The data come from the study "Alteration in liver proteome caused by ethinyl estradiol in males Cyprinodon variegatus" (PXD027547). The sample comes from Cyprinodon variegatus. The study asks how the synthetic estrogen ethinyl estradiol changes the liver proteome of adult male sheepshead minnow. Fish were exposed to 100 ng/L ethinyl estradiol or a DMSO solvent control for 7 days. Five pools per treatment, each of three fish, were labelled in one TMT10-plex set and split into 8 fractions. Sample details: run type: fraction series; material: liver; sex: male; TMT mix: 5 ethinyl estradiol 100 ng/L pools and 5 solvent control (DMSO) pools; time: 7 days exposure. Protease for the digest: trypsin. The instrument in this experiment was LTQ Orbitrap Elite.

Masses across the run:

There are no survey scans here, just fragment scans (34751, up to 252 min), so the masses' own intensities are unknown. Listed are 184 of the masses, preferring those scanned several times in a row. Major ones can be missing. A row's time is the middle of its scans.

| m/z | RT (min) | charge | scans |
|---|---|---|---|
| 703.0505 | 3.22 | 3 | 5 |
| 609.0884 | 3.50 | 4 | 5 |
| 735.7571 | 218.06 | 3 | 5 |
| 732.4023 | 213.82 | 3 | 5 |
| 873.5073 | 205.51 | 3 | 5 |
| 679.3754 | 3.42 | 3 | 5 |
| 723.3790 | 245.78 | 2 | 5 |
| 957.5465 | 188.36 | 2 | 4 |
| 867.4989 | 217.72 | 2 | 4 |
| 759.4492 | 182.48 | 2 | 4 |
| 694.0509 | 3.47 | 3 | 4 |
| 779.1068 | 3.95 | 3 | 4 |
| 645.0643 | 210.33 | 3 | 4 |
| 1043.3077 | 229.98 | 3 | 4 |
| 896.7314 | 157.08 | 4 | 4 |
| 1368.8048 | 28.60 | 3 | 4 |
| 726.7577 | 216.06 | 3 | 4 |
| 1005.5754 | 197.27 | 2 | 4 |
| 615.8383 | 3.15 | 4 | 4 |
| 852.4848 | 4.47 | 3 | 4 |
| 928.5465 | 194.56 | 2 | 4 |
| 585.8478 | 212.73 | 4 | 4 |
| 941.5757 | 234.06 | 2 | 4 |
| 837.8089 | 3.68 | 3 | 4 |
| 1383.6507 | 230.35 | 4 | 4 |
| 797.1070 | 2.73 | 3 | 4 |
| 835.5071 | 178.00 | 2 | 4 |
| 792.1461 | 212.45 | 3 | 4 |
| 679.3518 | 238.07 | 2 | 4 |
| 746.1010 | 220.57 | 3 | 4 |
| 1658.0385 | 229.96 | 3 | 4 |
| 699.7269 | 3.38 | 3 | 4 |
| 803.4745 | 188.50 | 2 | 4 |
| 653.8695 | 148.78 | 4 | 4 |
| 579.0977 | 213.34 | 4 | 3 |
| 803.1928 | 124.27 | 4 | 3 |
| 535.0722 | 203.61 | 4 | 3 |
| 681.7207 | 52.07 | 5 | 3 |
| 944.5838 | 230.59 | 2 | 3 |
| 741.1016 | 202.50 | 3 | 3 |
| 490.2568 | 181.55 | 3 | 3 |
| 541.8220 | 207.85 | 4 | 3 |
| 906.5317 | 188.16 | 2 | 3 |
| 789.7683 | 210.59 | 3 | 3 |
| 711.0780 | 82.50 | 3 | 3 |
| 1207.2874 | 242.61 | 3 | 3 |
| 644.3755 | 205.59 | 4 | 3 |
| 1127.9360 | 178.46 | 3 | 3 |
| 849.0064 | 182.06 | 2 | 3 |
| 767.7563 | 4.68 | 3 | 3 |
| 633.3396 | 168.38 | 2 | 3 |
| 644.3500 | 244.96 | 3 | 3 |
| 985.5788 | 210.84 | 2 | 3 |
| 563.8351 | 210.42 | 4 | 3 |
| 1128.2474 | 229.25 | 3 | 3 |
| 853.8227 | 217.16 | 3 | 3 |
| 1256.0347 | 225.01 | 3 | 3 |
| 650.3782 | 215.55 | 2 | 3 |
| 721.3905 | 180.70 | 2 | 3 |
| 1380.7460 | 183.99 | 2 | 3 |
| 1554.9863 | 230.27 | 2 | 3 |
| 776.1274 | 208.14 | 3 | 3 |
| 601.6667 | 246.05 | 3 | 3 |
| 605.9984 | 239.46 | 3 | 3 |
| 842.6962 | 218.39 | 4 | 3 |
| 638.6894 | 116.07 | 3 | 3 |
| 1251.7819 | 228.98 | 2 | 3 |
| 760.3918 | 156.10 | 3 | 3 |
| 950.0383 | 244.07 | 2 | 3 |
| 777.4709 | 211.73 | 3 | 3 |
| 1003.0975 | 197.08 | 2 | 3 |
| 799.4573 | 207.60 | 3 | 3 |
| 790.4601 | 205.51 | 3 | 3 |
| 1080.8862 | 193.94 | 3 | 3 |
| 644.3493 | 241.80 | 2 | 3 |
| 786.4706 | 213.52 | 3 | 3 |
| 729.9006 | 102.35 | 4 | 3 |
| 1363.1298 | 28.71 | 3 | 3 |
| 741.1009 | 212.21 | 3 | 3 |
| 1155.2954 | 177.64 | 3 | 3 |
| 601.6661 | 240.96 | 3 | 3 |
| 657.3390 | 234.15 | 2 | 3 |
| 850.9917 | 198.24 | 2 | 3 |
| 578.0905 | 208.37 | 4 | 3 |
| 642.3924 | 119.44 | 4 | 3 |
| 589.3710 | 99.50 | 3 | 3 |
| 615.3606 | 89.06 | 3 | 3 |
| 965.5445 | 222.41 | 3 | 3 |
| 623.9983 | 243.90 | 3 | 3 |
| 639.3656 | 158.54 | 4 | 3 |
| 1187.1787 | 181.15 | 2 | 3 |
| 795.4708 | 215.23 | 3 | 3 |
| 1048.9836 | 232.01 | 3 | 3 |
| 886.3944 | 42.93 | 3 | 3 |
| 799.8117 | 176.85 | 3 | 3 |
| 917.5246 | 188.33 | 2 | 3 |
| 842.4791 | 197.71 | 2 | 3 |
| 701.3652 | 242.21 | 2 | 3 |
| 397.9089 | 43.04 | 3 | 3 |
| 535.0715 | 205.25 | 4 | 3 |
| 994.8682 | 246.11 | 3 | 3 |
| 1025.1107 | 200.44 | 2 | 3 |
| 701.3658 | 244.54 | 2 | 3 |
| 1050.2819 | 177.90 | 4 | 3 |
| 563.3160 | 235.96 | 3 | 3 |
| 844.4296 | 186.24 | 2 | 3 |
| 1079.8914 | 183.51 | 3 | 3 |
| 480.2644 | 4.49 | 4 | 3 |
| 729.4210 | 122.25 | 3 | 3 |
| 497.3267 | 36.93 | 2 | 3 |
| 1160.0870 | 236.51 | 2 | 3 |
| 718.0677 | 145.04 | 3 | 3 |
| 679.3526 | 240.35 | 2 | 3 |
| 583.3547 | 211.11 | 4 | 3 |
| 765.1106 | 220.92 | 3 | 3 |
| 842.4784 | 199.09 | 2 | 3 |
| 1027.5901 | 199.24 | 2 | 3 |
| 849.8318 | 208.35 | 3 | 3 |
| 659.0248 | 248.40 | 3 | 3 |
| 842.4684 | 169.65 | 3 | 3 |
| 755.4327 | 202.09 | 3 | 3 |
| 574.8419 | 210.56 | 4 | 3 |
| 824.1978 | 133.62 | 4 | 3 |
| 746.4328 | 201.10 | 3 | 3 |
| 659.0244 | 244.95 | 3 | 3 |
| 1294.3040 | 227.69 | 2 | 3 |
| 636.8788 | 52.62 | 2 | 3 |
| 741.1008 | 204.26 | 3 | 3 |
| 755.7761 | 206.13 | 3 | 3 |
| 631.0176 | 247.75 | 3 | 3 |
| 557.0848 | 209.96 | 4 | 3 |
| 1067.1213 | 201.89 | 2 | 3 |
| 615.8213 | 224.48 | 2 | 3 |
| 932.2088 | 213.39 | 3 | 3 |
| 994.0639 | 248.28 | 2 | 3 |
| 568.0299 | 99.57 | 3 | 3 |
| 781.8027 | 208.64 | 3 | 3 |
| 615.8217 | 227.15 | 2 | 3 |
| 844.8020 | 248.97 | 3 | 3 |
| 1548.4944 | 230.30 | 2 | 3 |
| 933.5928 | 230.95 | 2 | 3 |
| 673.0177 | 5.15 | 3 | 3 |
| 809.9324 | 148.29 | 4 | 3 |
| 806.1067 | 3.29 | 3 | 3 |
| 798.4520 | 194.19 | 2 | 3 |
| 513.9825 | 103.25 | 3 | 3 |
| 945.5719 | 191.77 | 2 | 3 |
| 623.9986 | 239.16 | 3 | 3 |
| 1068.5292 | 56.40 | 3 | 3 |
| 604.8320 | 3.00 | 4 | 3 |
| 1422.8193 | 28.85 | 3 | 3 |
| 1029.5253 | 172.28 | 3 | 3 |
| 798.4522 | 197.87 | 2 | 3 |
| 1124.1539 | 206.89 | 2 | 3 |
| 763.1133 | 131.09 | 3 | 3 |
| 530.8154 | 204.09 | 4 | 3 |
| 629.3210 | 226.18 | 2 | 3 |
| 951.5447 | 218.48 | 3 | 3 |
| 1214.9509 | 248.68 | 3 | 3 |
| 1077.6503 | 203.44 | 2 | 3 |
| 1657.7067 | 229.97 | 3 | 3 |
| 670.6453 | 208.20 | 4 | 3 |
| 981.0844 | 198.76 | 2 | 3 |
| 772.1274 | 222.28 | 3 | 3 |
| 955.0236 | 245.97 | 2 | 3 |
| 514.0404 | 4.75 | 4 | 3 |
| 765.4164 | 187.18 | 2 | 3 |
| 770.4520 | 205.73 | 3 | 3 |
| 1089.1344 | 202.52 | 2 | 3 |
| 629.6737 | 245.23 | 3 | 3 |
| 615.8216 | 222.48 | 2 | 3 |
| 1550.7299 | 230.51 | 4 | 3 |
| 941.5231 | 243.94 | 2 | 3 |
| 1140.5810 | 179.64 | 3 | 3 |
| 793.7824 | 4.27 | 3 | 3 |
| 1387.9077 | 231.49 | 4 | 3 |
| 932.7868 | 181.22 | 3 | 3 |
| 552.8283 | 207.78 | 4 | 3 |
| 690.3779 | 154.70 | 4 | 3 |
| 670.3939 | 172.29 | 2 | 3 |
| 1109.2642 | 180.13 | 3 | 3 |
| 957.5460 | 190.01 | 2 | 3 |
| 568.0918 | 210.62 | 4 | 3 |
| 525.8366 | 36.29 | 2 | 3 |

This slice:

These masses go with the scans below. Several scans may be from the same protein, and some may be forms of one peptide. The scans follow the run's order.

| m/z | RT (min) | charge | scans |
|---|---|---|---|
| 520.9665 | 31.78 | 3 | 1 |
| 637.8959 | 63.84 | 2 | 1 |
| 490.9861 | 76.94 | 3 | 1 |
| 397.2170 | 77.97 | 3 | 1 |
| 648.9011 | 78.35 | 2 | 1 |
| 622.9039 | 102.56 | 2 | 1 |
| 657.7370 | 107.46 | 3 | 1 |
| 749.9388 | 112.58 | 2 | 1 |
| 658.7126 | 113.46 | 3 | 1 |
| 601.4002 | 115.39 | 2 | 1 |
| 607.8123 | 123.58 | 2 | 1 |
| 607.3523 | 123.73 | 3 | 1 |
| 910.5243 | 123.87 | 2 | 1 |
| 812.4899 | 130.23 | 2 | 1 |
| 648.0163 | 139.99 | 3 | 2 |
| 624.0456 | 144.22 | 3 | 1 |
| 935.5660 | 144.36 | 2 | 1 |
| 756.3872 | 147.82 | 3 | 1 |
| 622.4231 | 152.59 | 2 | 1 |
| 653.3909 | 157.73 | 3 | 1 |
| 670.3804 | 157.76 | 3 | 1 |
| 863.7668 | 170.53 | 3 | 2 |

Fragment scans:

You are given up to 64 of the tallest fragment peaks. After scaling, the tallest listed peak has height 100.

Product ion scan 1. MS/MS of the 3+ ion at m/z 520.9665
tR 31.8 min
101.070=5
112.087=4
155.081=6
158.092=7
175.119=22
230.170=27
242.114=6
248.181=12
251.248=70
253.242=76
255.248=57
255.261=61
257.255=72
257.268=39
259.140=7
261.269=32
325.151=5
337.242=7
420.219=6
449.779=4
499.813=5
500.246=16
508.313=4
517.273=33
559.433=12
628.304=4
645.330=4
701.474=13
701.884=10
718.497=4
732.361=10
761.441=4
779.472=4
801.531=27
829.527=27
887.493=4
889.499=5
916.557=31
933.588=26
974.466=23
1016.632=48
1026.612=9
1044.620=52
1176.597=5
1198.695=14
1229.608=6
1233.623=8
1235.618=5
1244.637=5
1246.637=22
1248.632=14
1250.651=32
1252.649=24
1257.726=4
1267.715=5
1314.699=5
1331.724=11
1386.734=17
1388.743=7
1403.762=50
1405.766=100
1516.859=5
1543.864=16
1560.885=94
Annotated peaks: 175.119 is y1 | 420.219 is y4 | 517.273 is y5 | 259.140 is y5++ | 645.330 is y6 | 732.361 is y7 | 974.466 is y10 | 701.474 is b3 | 829.527 is b4 | 916.557 is b5 | 1044.620 is b6 | 1198.695 is b8 | 158.092 is y1-NH3 | 500.246 is y5-NH3 | 628.304 is y6-NH3 | 449.779 is b5-H2O++ | 1026.612 is b6-H2O | 1267.715 is b9-H2O | 559.433 is a1 | 801.531 is a4 | 1016.632 is a6 | 1560.885 is parent | 242.114 is internal PGS | 101.070 is Q immonium | 112.087 is R-NH3 immonium | 230.170 is cleaved tag
Matches: {"[+229.1629]-K[+229.1629]GGQSQPGSTR": "secure"}
Source protein: Scinderin like b (A0A3Q2DR80)

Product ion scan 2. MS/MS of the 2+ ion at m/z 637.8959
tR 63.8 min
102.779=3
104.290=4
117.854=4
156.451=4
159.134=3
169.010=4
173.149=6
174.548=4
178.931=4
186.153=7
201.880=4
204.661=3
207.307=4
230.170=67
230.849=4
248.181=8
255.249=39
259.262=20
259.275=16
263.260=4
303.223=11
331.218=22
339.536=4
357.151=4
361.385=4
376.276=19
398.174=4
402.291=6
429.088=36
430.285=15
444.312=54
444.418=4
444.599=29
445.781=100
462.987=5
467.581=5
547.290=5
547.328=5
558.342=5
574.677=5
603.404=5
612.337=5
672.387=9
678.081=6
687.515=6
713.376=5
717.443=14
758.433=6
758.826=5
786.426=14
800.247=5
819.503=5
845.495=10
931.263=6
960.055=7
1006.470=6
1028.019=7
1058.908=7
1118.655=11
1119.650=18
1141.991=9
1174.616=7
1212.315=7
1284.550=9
Annotated peaks: 376.276 is y1 | 603.404 is y3 | 717.443 is y4 | 845.495 is y5 | 331.218 is b1 | 430.285 is b2 | 558.342 is b3 | 672.387 is b4 | 786.426 is b5 | 303.223 is a1 | 402.291 is a2 | 758.433 is a5 | 230.170 is cleaved tag
Matches: {"[+229.1629]-TVQNNLK[+229.1629]": "probable"}
Source protein: Tropomyosin alpha-1 chain-like (A0A3Q2CCW6)

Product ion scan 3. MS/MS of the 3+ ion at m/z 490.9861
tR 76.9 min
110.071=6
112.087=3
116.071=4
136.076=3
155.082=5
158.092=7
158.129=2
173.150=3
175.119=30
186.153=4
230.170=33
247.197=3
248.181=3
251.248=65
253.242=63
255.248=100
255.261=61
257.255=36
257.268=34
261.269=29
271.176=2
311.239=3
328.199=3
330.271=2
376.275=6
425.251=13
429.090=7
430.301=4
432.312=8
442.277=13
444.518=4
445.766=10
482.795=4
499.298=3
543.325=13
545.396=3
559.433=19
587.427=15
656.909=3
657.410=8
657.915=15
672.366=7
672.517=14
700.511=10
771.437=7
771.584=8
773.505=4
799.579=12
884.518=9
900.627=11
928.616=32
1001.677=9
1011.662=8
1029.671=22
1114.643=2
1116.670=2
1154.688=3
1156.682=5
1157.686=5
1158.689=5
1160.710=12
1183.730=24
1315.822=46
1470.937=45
Annotated peaks: 175.119 is y1 | 442.277 is y4 | 543.325 is y5 | 672.366 is y6 | 771.437 is y7 | 884.518 is y8 | 587.427 is b1 | 700.511 is b2 | 799.579 is b3 | 928.616 is b4 | 1029.671 is b5 | 1183.730 is b7 | 158.092 is y1-NH3 | 271.176 is y2-NH3 | 328.199 is y3-NH3 | 425.251 is y4-NH3 | 1011.662 is b5-H2O | 559.433 is a1 | 672.517 is a2 | 771.584 is a3 | 900.627 is a4 | 1001.677 is a5 | 1470.937 is parent | 112.087 is R-NH3 immonium | 230.170 is cleaved tag
Matches: {"[+229.1629]-K[+229.1629]IVETPGLR": "secure"}
Source protein: PROP1-like PPR domain-containing protein (A0A3Q2E421)

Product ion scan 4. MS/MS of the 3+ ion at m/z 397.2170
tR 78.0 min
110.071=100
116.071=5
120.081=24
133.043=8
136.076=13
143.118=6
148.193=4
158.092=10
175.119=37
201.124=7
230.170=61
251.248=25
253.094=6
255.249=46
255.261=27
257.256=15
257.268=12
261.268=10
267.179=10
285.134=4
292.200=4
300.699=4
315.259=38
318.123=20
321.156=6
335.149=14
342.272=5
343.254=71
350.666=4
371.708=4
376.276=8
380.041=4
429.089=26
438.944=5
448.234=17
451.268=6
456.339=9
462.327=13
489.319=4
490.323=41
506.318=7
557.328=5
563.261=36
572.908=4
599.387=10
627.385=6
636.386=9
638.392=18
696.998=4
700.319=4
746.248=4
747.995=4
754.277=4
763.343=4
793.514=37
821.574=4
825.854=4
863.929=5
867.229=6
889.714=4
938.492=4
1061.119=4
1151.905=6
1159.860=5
Annotated peaks: 175.119 is y1 | 335.149 is y2 | 448.234 is y3 | 563.261 is y4 | 700.319 is y5 | 350.666 is y5++ | 343.254 is b1 | 490.323 is b2 | 627.385 is b3 | 371.708 is b4++ | 158.092 is y1-NH3 | 318.123 is y2-NH3 | 315.259 is a1 | 462.327 is a2 | 599.387 is a3 | 253.094 is internal HD | 285.134 is internal FH | 110.071 is H immonium | 120.081 is F immonium | 133.043 is C(cam) immonium | 230.170 is cleaved tag
Matches: {"[+229.1629]-IFHDIC[+57.0215]R": "secure"}
Source protein: PROP1-like PPR domain-containing protein (A0A3Q2E421)

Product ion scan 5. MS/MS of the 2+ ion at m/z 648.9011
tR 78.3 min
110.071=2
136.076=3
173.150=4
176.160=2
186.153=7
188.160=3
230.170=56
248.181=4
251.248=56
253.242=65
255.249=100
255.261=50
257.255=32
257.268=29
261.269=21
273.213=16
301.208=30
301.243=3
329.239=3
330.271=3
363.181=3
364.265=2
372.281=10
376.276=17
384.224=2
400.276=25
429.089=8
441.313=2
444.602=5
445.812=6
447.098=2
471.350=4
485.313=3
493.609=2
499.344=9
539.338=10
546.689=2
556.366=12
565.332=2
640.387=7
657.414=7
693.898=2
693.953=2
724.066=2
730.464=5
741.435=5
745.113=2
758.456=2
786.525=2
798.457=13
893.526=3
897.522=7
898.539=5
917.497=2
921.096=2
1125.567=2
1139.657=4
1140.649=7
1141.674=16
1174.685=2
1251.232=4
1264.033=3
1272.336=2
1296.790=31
Annotated peaks: 376.276 is y1 | 539.338 is y2 | 640.387 is y3 | 741.435 is y4 | 798.457 is y5 | 897.522 is y6 | 301.208 is b1 | 400.276 is b2 | 499.344 is b3 | 556.366 is b4 | 657.414 is b5 | 758.456 is b6 | 273.213 is a1 | 372.281 is a2 | 471.350 is a3 | 730.464 is a6 | 1296.790 is parent | 136.076 is Y immonium | 230.170 is cleaved tag
Matches: {"[+229.1629]-AVVGTTYK[+229.1629]": "secure"}
Source protein: Cell cycle associated protein 1b (A0A3Q2DHC6)

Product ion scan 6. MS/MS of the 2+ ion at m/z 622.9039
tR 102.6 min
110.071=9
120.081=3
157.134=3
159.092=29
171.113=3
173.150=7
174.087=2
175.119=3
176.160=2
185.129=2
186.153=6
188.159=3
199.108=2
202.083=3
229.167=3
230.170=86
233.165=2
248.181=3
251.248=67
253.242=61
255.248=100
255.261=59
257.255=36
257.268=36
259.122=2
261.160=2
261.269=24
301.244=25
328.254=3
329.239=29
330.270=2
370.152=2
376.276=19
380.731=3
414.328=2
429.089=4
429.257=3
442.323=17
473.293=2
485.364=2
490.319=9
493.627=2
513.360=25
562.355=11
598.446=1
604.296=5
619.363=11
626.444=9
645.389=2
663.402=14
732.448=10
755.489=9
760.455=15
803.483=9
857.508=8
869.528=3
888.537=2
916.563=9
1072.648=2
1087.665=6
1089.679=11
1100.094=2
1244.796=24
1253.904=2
Annotated peaks: 376.276 is y1 | 490.319 is y2 | 619.363 is y3 | 732.448 is y4 | 803.483 is y5 | 916.563 is y6 | 329.239 is b1 | 442.323 is b2 | 513.360 is b3 | 626.444 is b4 | 755.489 is b5 | 869.528 is b6 | 473.293 is y2-NH3 | 301.244 is a1 | 414.328 is a2 | 485.364 is a3 | 598.446 is a4 | 1244.796 is parent | 230.170 is cleaved tag
Matches: {"[+229.1629]-VLALENK[+229.1629]": "secure"}
Source protein: PROP1-like PPR domain-containing protein (A0A3Q2E421)

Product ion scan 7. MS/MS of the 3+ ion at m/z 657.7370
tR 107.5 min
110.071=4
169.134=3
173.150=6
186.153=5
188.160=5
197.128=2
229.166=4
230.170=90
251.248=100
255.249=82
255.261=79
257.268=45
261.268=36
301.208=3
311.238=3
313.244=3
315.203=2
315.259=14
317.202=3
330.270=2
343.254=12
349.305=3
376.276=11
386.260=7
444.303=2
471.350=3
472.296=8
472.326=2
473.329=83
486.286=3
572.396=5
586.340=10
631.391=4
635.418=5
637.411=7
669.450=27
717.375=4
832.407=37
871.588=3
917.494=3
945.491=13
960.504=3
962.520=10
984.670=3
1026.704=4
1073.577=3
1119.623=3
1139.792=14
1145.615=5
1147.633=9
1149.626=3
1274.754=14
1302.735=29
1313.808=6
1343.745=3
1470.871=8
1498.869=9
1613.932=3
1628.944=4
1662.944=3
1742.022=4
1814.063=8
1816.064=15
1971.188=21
Annotated peaks: 376.276 is y1 | 473.329 is y2 | 572.396 is y3 | 669.450 is y4 | 1026.704 is y5 | 1139.792 is y6 | 1628.944 is y10 | 343.254 is b1 | 472.296 is b2 | 586.340 is b3 | 717.375 is b4 | 832.407 is b5 | 945.491 is b6 | 1498.869 is b9 | 315.259 is a1 | 444.303 is a2 | 917.494 is a6 | 1470.871 is a9 | 1971.188 is parent | 230.170 is cleaved tag
Matches: {"[+229.1629]-IENMDLK[+229.1629]PVPK[+229.1629]": "secure"}
Source protein: Scinderin like b (A0A3Q2DR80)

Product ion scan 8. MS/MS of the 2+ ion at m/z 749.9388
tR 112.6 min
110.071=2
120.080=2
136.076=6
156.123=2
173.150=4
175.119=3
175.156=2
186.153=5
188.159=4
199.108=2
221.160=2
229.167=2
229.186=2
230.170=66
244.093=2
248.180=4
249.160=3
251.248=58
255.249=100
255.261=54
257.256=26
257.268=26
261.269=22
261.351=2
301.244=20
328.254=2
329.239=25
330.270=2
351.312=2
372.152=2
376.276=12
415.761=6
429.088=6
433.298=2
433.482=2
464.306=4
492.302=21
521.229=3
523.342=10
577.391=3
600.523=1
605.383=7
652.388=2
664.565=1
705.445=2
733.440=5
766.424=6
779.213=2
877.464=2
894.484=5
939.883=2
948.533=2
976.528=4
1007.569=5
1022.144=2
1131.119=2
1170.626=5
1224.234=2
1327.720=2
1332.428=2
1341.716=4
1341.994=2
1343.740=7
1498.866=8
Annotated peaks: 376.276 is y1 | 523.342 is y2 | 652.388 is y3 | 766.424 is y4 | 894.484 is y5 | 1007.569 is y6 | 1170.626 is y7 | 329.239 is b1 | 492.302 is b2 | 605.383 is b3 | 733.440 is b4 | 976.528 is b6 | 877.464 is y5-NH3 | 301.244 is a1 | 464.306 is a2 | 577.391 is a3 | 705.445 is a4 | 948.533 is a6 | 1498.866 is parent | 372.152 is internal QNE | 120.080 is F immonium | 136.076 is Y immonium | 230.170 is cleaved tag
Matches: {"[+229.1629]-VYLQNEFK[+229.1629]": "secure"}
Source protein: PROP1-like PPR domain-containing protein (A0A3Q2E421)

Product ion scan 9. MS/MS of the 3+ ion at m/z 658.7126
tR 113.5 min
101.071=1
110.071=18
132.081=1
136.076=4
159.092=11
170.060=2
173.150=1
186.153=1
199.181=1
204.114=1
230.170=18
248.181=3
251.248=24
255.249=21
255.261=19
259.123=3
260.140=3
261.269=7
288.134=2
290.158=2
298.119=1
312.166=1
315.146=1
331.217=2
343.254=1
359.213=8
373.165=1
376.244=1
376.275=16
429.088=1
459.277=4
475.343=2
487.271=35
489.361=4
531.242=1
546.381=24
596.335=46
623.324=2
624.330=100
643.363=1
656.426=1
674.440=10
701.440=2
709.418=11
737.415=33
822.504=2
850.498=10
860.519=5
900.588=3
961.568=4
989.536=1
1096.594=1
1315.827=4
Annotated peaks: 376.275 is y1 | 489.361 is y2 | 546.381 is y3 | 674.440 is y4 | 860.519 is y5 | 961.568 is y6 | 359.213 is b1 | 487.271 is b2 | 624.330 is b3 | 737.415 is b4 | 850.498 is b5 | 656.426 is y4-H2O | 1096.594 is b7-H2O | 331.217 is a1 | 459.277 is a2 | 596.335 is a3 | 709.418 is a4 | 822.504 is a5 | 260.140 is internal TW-CO | 288.134 is internal TW | 315.146 is internal WQ | 101.071 is Q immonium | 110.071 is H immonium | 136.076 is Y immonium | 159.092 is W immonium | 230.170 is cleaved tag
Matches: {"[+229.1629]-EQHIIYTWQGLK[+229.1629]": "secure"}
Source protein: Scinderin like b (A0A3Q2DR80)

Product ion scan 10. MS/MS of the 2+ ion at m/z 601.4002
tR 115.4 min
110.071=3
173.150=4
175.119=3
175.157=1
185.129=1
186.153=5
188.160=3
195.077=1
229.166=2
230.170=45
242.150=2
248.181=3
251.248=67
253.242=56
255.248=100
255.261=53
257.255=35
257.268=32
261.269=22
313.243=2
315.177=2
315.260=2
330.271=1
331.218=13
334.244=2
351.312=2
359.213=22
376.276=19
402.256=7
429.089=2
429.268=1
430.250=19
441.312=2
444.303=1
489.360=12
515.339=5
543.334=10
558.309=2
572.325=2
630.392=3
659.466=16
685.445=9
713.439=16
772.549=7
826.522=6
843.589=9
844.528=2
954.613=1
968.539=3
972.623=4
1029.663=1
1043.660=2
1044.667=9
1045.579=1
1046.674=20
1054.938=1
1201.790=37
Annotated peaks: 376.276 is y1 | 489.360 is y2 | 659.466 is y4 | 772.549 is y5 | 843.589 is y6 | 359.213 is b1 | 430.250 is b2 | 543.334 is b3 | 713.439 is b5 | 826.522 is b6 | 331.218 is a1 | 402.256 is a2 | 515.339 is a3 | 685.445 is a5 | 1201.790 is parent | 242.150 is internal ALG | 230.170 is cleaved tag
Matches: {"[+229.1629]-EALGLLK[+229.1629]": "uncertain"}
Source protein: PROP1-like PPR domain-containing protein (A0A3Q2E421), if the peptide is right

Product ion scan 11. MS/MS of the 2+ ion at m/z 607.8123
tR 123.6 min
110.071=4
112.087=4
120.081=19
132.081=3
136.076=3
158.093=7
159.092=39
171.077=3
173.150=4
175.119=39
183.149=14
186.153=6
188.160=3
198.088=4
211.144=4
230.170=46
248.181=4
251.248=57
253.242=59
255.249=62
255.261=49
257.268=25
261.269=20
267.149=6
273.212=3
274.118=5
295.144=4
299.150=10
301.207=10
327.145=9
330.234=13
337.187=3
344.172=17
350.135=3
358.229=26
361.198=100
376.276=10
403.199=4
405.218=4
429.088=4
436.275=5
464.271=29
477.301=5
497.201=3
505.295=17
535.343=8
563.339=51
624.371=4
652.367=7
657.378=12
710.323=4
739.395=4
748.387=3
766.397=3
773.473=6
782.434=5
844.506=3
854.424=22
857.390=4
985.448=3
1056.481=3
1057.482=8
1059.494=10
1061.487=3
Annotated peaks: 175.119 is y1 | 361.198 is y2 | 710.323 is y5 | 857.390 is y6 | 358.229 is b1 | 505.295 is b2 | 652.367 is b3 | 739.395 is b4 | 854.424 is b5 | 158.093 is y1-NH3 | 344.172 is y2-NH3 | 330.234 is a1 | 477.301 is a2 | 624.371 is a3 | 350.135 is internal FSD | 497.201 is internal FFSD | 112.087 is R-NH3 immonium | 120.081 is F immonium | 159.092 is W immonium | 230.170 is cleaved tag
Matches: {"[+229.1629]-QFFSDWR": "secure"}
Source protein: Scinderin like b (A0A3Q2DR80)

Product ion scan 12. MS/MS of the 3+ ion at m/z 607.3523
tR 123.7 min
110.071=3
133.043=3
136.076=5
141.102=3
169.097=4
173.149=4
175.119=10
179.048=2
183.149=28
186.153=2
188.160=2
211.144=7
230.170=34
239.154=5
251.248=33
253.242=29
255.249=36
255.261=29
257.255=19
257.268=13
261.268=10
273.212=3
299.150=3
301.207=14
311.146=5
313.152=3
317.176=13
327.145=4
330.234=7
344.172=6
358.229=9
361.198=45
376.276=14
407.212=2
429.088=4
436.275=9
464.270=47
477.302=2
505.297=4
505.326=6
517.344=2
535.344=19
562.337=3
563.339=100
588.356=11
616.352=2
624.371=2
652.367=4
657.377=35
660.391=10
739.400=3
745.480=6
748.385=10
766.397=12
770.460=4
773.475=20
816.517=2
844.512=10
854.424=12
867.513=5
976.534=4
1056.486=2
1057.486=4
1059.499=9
Annotated peaks: 376.276 is y1 | 766.397 is y4 | 976.534 is y6 | 301.207 is b1 | 464.270 is b2 | 563.339 is b3 | 660.391 is b4 | 773.475 is b5 | 844.512 is b6 | 588.356 is y3-H2O | 748.385 is y4-H2O | 273.212 is a1 | 436.275 is a2 | 535.344 is a3 | 745.480 is a5 | 816.517 is a6 | 133.043 is C(cam) immonium | 136.076 is Y immonium | 230.170 is cleaved tag
Matches: {"[+229.1629]-AYVPIAPIC[+57.0215]TEK[+229.1629]": "secure"}
Source protein: Putative protein-lysine deacylase ABHD14B (A0A3Q2FK39)

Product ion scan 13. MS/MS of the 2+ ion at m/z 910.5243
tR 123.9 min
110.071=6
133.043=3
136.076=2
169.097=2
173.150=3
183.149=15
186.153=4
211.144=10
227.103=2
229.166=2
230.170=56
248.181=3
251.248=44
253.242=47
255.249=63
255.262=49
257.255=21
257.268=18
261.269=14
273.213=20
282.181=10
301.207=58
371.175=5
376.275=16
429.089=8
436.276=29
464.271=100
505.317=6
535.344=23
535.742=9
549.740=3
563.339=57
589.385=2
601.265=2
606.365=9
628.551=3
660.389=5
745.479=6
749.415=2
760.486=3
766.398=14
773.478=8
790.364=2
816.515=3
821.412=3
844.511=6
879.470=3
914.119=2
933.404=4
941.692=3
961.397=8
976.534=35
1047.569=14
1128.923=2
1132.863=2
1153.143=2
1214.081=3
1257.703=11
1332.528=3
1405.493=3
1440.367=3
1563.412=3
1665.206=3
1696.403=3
Same neutral mass as scan 12, at another charge and at about the same time. The peaks in common include scan 12's b2, b3, b4, b5, b6, y1, y4 and y6.
Annotated peaks: 376.275 is y1 | 505.317 is y2 | 606.365 is y3 | 766.398 is y4 | 976.534 is y6 | 1047.569 is y7 | 1257.703 is y9 | 301.207 is b1 | 464.271 is b2 | 563.339 is b3 | 660.389 is b4 | 773.478 is b5 | 844.511 is b6 | 273.213 is a1 | 436.276 is a2 | 535.344 is a3 | 745.479 is a5 | 816.515 is a6 | 169.097 is internal AP | 183.149 is internal PI-CO | 211.144 is internal PI | 282.181 is internal PIA | 371.175 is internal PIC[+57.0215] | 601.265 is internal PIC[+57.0215]TE | 133.043 is C(cam) immonium | 136.076 is Y immonium | 230.170 is cleaved tag
Matches: {"[+229.1629]-AYVPIAPIC[+57.0215]TEK[+229.1629]": "secure"}
Source protein: Putative protein-lysine deacylase ABHD14B (A0A3Q2FK39)

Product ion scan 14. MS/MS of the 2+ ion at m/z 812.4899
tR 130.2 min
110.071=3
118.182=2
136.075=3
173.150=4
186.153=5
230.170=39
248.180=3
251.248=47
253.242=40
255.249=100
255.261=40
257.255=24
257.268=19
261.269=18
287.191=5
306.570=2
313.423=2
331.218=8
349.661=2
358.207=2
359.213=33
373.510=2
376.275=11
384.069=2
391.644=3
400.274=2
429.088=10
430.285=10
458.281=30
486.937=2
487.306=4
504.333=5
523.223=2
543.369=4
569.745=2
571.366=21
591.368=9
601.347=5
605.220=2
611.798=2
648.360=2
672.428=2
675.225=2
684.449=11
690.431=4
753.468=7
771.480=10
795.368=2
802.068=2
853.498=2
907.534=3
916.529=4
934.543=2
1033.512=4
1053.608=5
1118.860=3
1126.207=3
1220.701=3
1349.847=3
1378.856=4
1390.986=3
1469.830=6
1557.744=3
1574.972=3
Annotated peaks: 376.275 is y1 | 504.333 is y2 | 591.368 is y3 | 690.431 is y4 | 853.498 is y5 | 1053.608 is y7 | 359.213 is b1 | 458.281 is b2 | 571.366 is b3 | 684.449 is b4 | 771.480 is b5 | 934.543 is b6 | 487.306 is y2-NH3 | 672.428 is y4-H2O | 753.468 is b5-H2O | 916.529 is b6-H2O | 331.218 is a1 | 430.285 is a2 | 543.369 is a3 | 136.075 is Y immonium | 230.170 is cleaved tag
Matches: {"[+229.1629]-EVLLSYVSQK[+229.1629]": "secure"}
Source protein: PROP1-like PPR domain-containing protein (A0A3Q2E421)

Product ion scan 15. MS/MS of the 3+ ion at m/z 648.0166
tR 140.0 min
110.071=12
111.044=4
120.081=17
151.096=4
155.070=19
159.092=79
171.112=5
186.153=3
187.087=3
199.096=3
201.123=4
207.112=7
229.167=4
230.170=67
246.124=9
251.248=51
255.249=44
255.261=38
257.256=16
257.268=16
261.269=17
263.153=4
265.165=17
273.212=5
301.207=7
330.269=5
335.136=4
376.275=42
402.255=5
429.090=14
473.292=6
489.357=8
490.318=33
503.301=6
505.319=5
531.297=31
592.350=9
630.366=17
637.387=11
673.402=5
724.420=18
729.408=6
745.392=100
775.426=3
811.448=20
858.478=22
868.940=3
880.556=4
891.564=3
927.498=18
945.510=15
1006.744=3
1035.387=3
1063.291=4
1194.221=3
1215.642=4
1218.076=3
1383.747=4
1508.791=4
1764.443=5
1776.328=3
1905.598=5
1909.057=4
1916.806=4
Annotated peaks: 376.275 is y1 | 490.318 is y2 | 637.387 is y3 | 724.420 is y4 | 811.448 is y5 | 301.207 is b1 | 402.255 is b2 | 531.297 is b3 | 630.366 is b4 | 745.392 is b5 | 858.478 is b6 | 945.510 is b7 | 473.292 is y2-NH3 | 927.498 is b7-H2O | 273.212 is a1 | 503.301 is a3 | 201.123 is internal LS | 120.081 is F immonium | 159.092 is W immonium | 230.170 is cleaved tag
Matches: {"[+229.1629]-ATEVDLSWSSFNK[+229.1629]": "secure"}
Source protein: Scinderin like b (A0A3Q2DR80)

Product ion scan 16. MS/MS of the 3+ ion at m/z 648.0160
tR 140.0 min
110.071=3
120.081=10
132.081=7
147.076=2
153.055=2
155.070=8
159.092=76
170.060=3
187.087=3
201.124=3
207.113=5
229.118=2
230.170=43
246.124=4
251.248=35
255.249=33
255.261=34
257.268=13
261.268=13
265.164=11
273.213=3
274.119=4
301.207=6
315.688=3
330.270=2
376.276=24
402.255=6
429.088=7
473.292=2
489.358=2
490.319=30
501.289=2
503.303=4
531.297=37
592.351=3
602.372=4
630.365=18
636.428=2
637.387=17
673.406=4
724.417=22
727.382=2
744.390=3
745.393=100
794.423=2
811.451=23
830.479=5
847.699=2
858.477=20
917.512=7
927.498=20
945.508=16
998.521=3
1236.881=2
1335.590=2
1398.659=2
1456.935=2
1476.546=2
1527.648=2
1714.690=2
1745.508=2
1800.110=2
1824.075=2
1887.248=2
The same precursor as scan 15 and at about the same time. Shared peaks include scan 15's b5, b6, b7, y1, y2, y3, y4 and y5.
Annotated peaks: 376.276 is y1 | 490.319 is y2 | 637.387 is y3 | 724.417 is y4 | 811.451 is y5 | 301.207 is b1 | 402.255 is b2 | 531.297 is b3 | 630.365 is b4 | 745.393 is b5 | 858.477 is b6 | 945.508 is b7 | 473.292 is y2-NH3 | 794.423 is y5-NH3 | 727.382 is b5-H2O | 927.498 is b7-H2O | 273.213 is a1 | 503.303 is a3 | 602.372 is a4 | 830.479 is a6 | 917.512 is a7 | 201.124 is internal LS | 229.118 is internal EV | 246.124 is internal SW-CO | 274.119 is internal SW | 120.081 is F immonium | 159.092 is W immonium | 230.170 is cleaved tag
Matches: {"[+229.1629]-ATEVDLSWSSFNK[+229.1629]": "secure"}
Source protein: Scinderin like b (A0A3Q2DR80)

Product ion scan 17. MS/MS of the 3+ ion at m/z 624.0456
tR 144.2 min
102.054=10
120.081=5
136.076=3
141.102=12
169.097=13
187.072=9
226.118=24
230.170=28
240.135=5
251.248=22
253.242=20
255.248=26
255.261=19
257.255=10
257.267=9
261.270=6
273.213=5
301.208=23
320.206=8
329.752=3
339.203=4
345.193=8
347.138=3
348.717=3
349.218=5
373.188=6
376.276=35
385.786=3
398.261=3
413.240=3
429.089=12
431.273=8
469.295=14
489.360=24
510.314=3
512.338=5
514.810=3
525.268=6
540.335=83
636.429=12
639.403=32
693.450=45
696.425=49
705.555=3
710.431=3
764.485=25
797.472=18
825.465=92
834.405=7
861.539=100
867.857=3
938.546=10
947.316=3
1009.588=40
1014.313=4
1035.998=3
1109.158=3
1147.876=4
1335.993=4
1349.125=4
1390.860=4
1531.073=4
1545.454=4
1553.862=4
Annotated peaks: 376.276 is y1 | 489.360 is y2 | 636.429 is y3 | 693.450 is y4 | 764.485 is y5 | 861.539 is y6 | 431.273 is y6++ | 301.208 is b1 | 398.261 is b2 | 469.295 is b3 | 540.335 is b4 | 639.403 is b5 | 696.425 is b6 | 825.465 is b7 | 938.546 is b8 | 1009.588 is b9 | 273.213 is a1 | 512.338 is a4 | 797.472 is a7 | 141.102 is internal PA-CO | 169.097 is internal PA | 187.072 is internal GE | 226.118 is internal PAG | 240.135 is internal PAA | 339.203 is internal PAAV | 373.188 is internal PAGF | 525.268 is internal PAAVGE | 102.054 is E immonium | 120.081 is F immonium | 230.170 is cleaved tag
Matches: {"[+229.1629]-APAAVGELAPAGFLK[+229.1629]": "secure"}
Source protein: Putative protein-lysine deacylase ABHD14B (A0A3Q2FK39)

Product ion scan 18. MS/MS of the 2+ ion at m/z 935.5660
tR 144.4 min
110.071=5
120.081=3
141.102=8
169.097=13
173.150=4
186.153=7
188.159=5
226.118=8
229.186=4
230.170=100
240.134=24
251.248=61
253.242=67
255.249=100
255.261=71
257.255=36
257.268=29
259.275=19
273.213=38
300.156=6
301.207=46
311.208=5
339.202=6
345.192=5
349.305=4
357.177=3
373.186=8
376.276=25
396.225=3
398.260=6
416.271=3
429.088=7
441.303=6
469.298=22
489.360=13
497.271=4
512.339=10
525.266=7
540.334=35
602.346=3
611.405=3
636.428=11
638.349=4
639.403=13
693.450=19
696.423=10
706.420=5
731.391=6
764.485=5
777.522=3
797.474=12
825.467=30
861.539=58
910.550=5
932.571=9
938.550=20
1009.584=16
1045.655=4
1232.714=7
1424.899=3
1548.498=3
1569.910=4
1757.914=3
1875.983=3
The same neutral mass as scan 17, at another charge and at about the same time. Shared peaks include scan 17's b8, b9, y1, y2, y3, y4, y5 and y6.
Annotated peaks: 376.276 is y1 | 489.360 is y2 | 636.428 is y3 | 693.450 is y4 | 764.485 is y5 | 861.539 is y6 | 932.571 is y7 | 1045.655 is y8 | 1569.910 is y14 | 301.207 is b1 | 398.260 is b2 | 469.298 is b3 | 540.334 is b4 | 639.403 is b5 | 696.423 is b6 | 825.467 is b7 | 938.550 is b8 | 1009.584 is b9 | 273.213 is a1 | 441.303 is a3 | 512.339 is a4 | 611.405 is a5 | 797.474 is a7 | 910.550 is a8 | 226.118 is internal PAG | 240.134 is internal PAA | 300.156 is internal GEL | 339.202 is internal PAAV | 357.177 is internal AVGE | 373.186 is internal PAGF | 396.225 is internal PAAVG | 525.266 is internal PAAVGE | 120.081 is F immonium | 230.170 is cleaved tag
Matches: {"[+229.1629]-APAAVGELAPAGFLK[+229.1629]": "secure"}
Source protein: Putative protein-lysine deacylase ABHD14B (A0A3Q2FK39)

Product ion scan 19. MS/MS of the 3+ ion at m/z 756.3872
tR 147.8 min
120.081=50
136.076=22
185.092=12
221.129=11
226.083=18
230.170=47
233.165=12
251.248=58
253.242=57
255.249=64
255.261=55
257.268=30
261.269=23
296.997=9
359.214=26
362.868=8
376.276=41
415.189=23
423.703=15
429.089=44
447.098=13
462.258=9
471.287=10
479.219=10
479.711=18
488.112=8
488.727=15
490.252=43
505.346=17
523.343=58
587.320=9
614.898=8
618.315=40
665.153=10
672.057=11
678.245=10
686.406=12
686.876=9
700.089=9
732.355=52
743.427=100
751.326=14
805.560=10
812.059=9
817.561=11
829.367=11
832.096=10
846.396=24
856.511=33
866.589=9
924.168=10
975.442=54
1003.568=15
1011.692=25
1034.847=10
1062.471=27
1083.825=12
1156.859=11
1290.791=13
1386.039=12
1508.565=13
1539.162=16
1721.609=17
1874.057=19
Annotated peaks: 376.276 is y1 | 523.343 is y2 | 686.406 is y3 | 743.427 is y4 | 856.511 is y5 | 359.214 is b1 | 490.252 is b2 | 618.315 is b3 | 732.355 is b4 | 846.396 is b5 | 975.442 is b6 | 1062.471 is b7 | 829.367 is b5-NH3 | 462.258 is a2 | 120.081 is F immonium | 136.076 is Y immonium | 230.170 is cleaved tag
Matches: {"[+229.1629]-EMQNNESTTFLGYFK[+229.1629]": "secure"}
Source protein: Scinderin like b (A0A3Q2DR80)

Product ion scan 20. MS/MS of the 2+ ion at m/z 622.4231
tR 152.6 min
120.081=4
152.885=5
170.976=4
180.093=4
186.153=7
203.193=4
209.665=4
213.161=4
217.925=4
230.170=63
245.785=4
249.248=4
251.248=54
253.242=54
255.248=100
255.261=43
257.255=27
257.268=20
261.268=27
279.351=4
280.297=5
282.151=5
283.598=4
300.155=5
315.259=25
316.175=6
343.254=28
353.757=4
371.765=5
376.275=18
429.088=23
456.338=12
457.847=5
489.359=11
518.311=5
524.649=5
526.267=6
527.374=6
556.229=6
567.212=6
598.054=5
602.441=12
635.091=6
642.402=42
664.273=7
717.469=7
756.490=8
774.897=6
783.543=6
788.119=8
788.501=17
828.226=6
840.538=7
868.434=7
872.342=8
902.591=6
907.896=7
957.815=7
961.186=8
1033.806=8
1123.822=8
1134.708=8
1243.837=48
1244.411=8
Annotated peaks: 376.275 is y1 | 489.359 is y2 | 602.441 is y3 | 717.469 is y4 | 788.501 is y5 | 343.254 is b1 | 456.338 is b2 | 527.374 is b3 | 642.402 is b4 | 315.259 is a1 | 1243.837 is parent | 230.170 is cleaved tag
Matches: {"[+229.1629]-LLADILK[+229.1629]": "secure"}
Source protein: PROP1-like PPR domain-containing protein (A0A3Q2E421)

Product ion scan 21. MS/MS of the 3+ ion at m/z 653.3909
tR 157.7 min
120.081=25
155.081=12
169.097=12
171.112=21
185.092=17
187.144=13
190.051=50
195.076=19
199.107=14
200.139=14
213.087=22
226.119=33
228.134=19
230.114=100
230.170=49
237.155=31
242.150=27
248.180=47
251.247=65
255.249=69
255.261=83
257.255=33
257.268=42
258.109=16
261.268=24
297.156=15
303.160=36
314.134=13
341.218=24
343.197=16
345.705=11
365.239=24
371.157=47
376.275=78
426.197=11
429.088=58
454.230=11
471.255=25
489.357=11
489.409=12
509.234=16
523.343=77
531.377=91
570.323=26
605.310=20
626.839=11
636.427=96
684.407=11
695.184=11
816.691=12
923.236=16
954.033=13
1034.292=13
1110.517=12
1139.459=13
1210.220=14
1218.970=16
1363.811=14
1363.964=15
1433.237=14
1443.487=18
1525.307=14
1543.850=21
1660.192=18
Annotated peaks: 376.275 is y1 | 523.343 is y2 | 636.427 is y3 | 230.114 is b2 | 343.197 is b3 | 471.255 is b4 | 570.323 is b5 | 213.087 is b2-NH3 | 454.230 is b4-NH3 | 226.119 is internal PAG | 258.109 is internal GAE | 297.156 is internal PAGA | 341.218 is internal IQV | 426.197 is internal PAGAE | 120.081 is F immonium | 230.170 is cleaved tag
Matches: {"TQIQVLPAGAETILFK[+229.1629]": "probable"}
Source protein: Scinderin like b (A0A3Q2DR80)

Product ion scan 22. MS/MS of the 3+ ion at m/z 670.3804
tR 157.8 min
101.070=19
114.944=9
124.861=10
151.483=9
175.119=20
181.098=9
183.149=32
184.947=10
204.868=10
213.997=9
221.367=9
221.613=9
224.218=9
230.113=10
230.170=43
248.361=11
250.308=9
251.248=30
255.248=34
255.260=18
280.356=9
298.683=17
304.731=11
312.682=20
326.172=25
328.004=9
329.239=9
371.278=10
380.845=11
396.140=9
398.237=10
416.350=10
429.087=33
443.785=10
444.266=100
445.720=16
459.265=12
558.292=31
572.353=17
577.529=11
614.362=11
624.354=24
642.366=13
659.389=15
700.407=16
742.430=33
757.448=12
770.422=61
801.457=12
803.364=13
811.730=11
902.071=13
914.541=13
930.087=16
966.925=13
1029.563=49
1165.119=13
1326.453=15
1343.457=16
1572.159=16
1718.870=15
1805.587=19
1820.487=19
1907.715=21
Annotated peaks: 175.119 is y1 | 459.265 is y4 | 572.353 is y5 | 700.407 is y6 | 801.457 is y7 | 914.541 is y8 | 1029.563 is y9 | 329.239 is b1 | 444.266 is b2 | 642.366 is b4 | 770.422 is b5 | 624.354 is b4-H2O | 742.430 is a5 | 326.172 is internal PID | 398.237 is internal LVNA | 101.070 is Q immonium | 230.170 is cleaved tag
Matches: {"[+229.1629]-VDPTQPIDLTQLVNAR": "secure"}
Source protein: Large ribosomal subunit protein uL15m (A0A3Q2CQH4)

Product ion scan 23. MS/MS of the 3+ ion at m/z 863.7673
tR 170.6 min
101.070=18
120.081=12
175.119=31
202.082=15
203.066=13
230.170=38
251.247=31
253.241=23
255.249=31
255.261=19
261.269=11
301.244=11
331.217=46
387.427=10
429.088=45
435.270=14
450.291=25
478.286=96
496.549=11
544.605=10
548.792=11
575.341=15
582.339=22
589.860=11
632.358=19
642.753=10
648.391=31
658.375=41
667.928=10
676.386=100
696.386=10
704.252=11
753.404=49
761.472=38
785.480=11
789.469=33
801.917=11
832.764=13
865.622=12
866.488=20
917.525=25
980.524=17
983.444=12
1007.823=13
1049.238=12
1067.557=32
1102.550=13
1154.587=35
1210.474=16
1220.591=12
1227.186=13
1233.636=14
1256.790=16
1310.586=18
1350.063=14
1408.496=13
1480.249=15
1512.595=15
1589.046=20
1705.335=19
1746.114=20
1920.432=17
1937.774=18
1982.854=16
Annotated peaks: 175.119 is y1 | 435.270 is y3 | 582.339 is y4 | 696.386 is y5 | 753.404 is y6 | 866.488 is y7 | 980.524 is y8 | 1067.557 is y9 | 1154.587 is y10 | 331.217 is b1 | 478.286 is b2 | 575.341 is b3 | 676.386 is b4 | 789.469 is b5 | 917.525 is b6 | 1233.636 is b9 | 658.375 is b4-H2O | 1102.550 is b8-NH3 | 450.291 is a2 | 648.391 is a4 | 761.472 is a5 | 202.082 is internal NS | 203.066 is internal SD | 101.070 is Q immonium | 120.081 is F immonium | 230.170 is cleaved tag
Matches: {"[+229.1629]-TFPTLQSDNSDSSNLGNFFLR": "secure"}
Source protein: PROP1-like PPR domain-containing protein (A0A3Q2E421)

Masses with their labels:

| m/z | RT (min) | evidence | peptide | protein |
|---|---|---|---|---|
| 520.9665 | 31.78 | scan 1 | [+229.1629]-K[+229.1629]GGQSQPGSTR | Scinderin like b (A0A3Q2DR80) |
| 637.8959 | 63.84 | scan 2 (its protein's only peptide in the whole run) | [+229.1629]-TVQNNLK[+229.1629] | Tropomyosin alpha-1 chain-like (A0A3Q2CCW6) (rests on one peptide) |
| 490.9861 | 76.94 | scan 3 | [+229.1629]-K[+229.1629]IVETPGLR | PROP1-like PPR domain-containing protein (A0A3Q2E421) |
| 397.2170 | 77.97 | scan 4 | [+229.1629]-IFHDIC[+57.0215]R | PROP1-like PPR domain-containing protein (A0A3Q2E421) |
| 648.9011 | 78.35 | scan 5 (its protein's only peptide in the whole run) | [+229.1629]-AVVGTTYK[+229.1629] | Cell cycle associated protein 1b (A0A3Q2DHC6) (rests on one peptide) |
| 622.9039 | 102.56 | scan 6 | [+229.1629]-VLALENK[+229.1629] | PROP1-like PPR domain-containing protein (A0A3Q2E421) |
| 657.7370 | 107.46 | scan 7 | [+229.1629]-IENMDLK[+229.1629]PVPK[+229.1629] | Scinderin like b (A0A3Q2DR80) |
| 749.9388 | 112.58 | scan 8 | [+229.1629]-VYLQNEFK[+229.1629] | PROP1-like PPR domain-containing protein (A0A3Q2E421) |
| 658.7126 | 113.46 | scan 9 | [+229.1629]-EQHIIYTWQGLK[+229.1629] | Scinderin like b (A0A3Q2DR80) |
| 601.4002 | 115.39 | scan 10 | [+229.1629]-EALGLLK[+229.1629] (uncertain) | PROP1-like PPR domain-containing protein (A0A3Q2E421), if the peptide is right |
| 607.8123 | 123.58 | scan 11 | [+229.1629]-QFFSDWR | Scinderin like b (A0A3Q2DR80) |
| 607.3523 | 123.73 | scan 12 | [+229.1629]-AYVPIAPIC[+57.0215]TEK[+229.1629] | Putative protein-lysine deacylase ABHD14B (A0A3Q2FK39) |
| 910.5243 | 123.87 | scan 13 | [+229.1629]-AYVPIAPIC[+57.0215]TEK[+229.1629] | Putative protein-lysine deacylase ABHD14B (A0A3Q2FK39) |
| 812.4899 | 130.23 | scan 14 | [+229.1629]-EVLLSYVSQK[+229.1629] | PROP1-like PPR domain-containing protein (A0A3Q2E421) |
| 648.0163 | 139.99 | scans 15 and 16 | [+229.1629]-ATEVDLSWSSFNK[+229.1629] | Scinderin like b (A0A3Q2DR80) |
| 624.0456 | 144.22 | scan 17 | [+229.1629]-APAAVGELAPAGFLK[+229.1629] | Putative protein-lysine deacylase ABHD14B (A0A3Q2FK39) |
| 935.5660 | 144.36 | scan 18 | [+229.1629]-APAAVGELAPAGFLK[+229.1629] | Putative protein-lysine deacylase ABHD14B (A0A3Q2FK39) |
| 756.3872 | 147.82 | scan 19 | [+229.1629]-EMQNNESTTFLGYFK[+229.1629] | Scinderin like b (A0A3Q2DR80) |
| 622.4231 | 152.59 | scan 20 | [+229.1629]-LLADILK[+229.1629] | PROP1-like PPR domain-containing protein (A0A3Q2E421) |
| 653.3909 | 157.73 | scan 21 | TQIQVLPAGAETILFK[+229.1629] | Scinderin like b (A0A3Q2DR80) |
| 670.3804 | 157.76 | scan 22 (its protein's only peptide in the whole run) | [+229.1629]-VDPTQPIDLTQLVNAR | Large ribosomal subunit protein uL15m (A0A3Q2CQH4) (rests on one peptide) |
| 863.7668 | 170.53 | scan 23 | [+229.1629]-TFPTLQSDNSDSSNLGNFFLR | PROP1-like PPR domain-containing protein (A0A3Q2E421) |

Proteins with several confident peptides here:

- Scans 1, 7, 9, 11, 15, 16, 19 and 21: 7 peptides of Scinderin like b (A0A3Q2DR80). These scans cover residues 21-31, 92-106, 144-156, 303-325, 414-425 and 482-492 of its 670 residues.
- Scans 3, 4, 6, 8, 14, 20 and 23: 7 peptides of PROP1-like PPR domain-containing protein (A0A3Q2E421). These scans cover residues 120-126, 183-190, 372-392, 681-687, 929-937, 1015-1021 and 1307-1316 of its 1421 residues. Scan 10 may belong here too.
- Scans 12, 13, 17 and 18: 2 peptides of Putative protein-lysine deacylase ABHD14B (A0A3Q2FK39). These scans cover residues 81-95 and 131-142 of its 211 residues.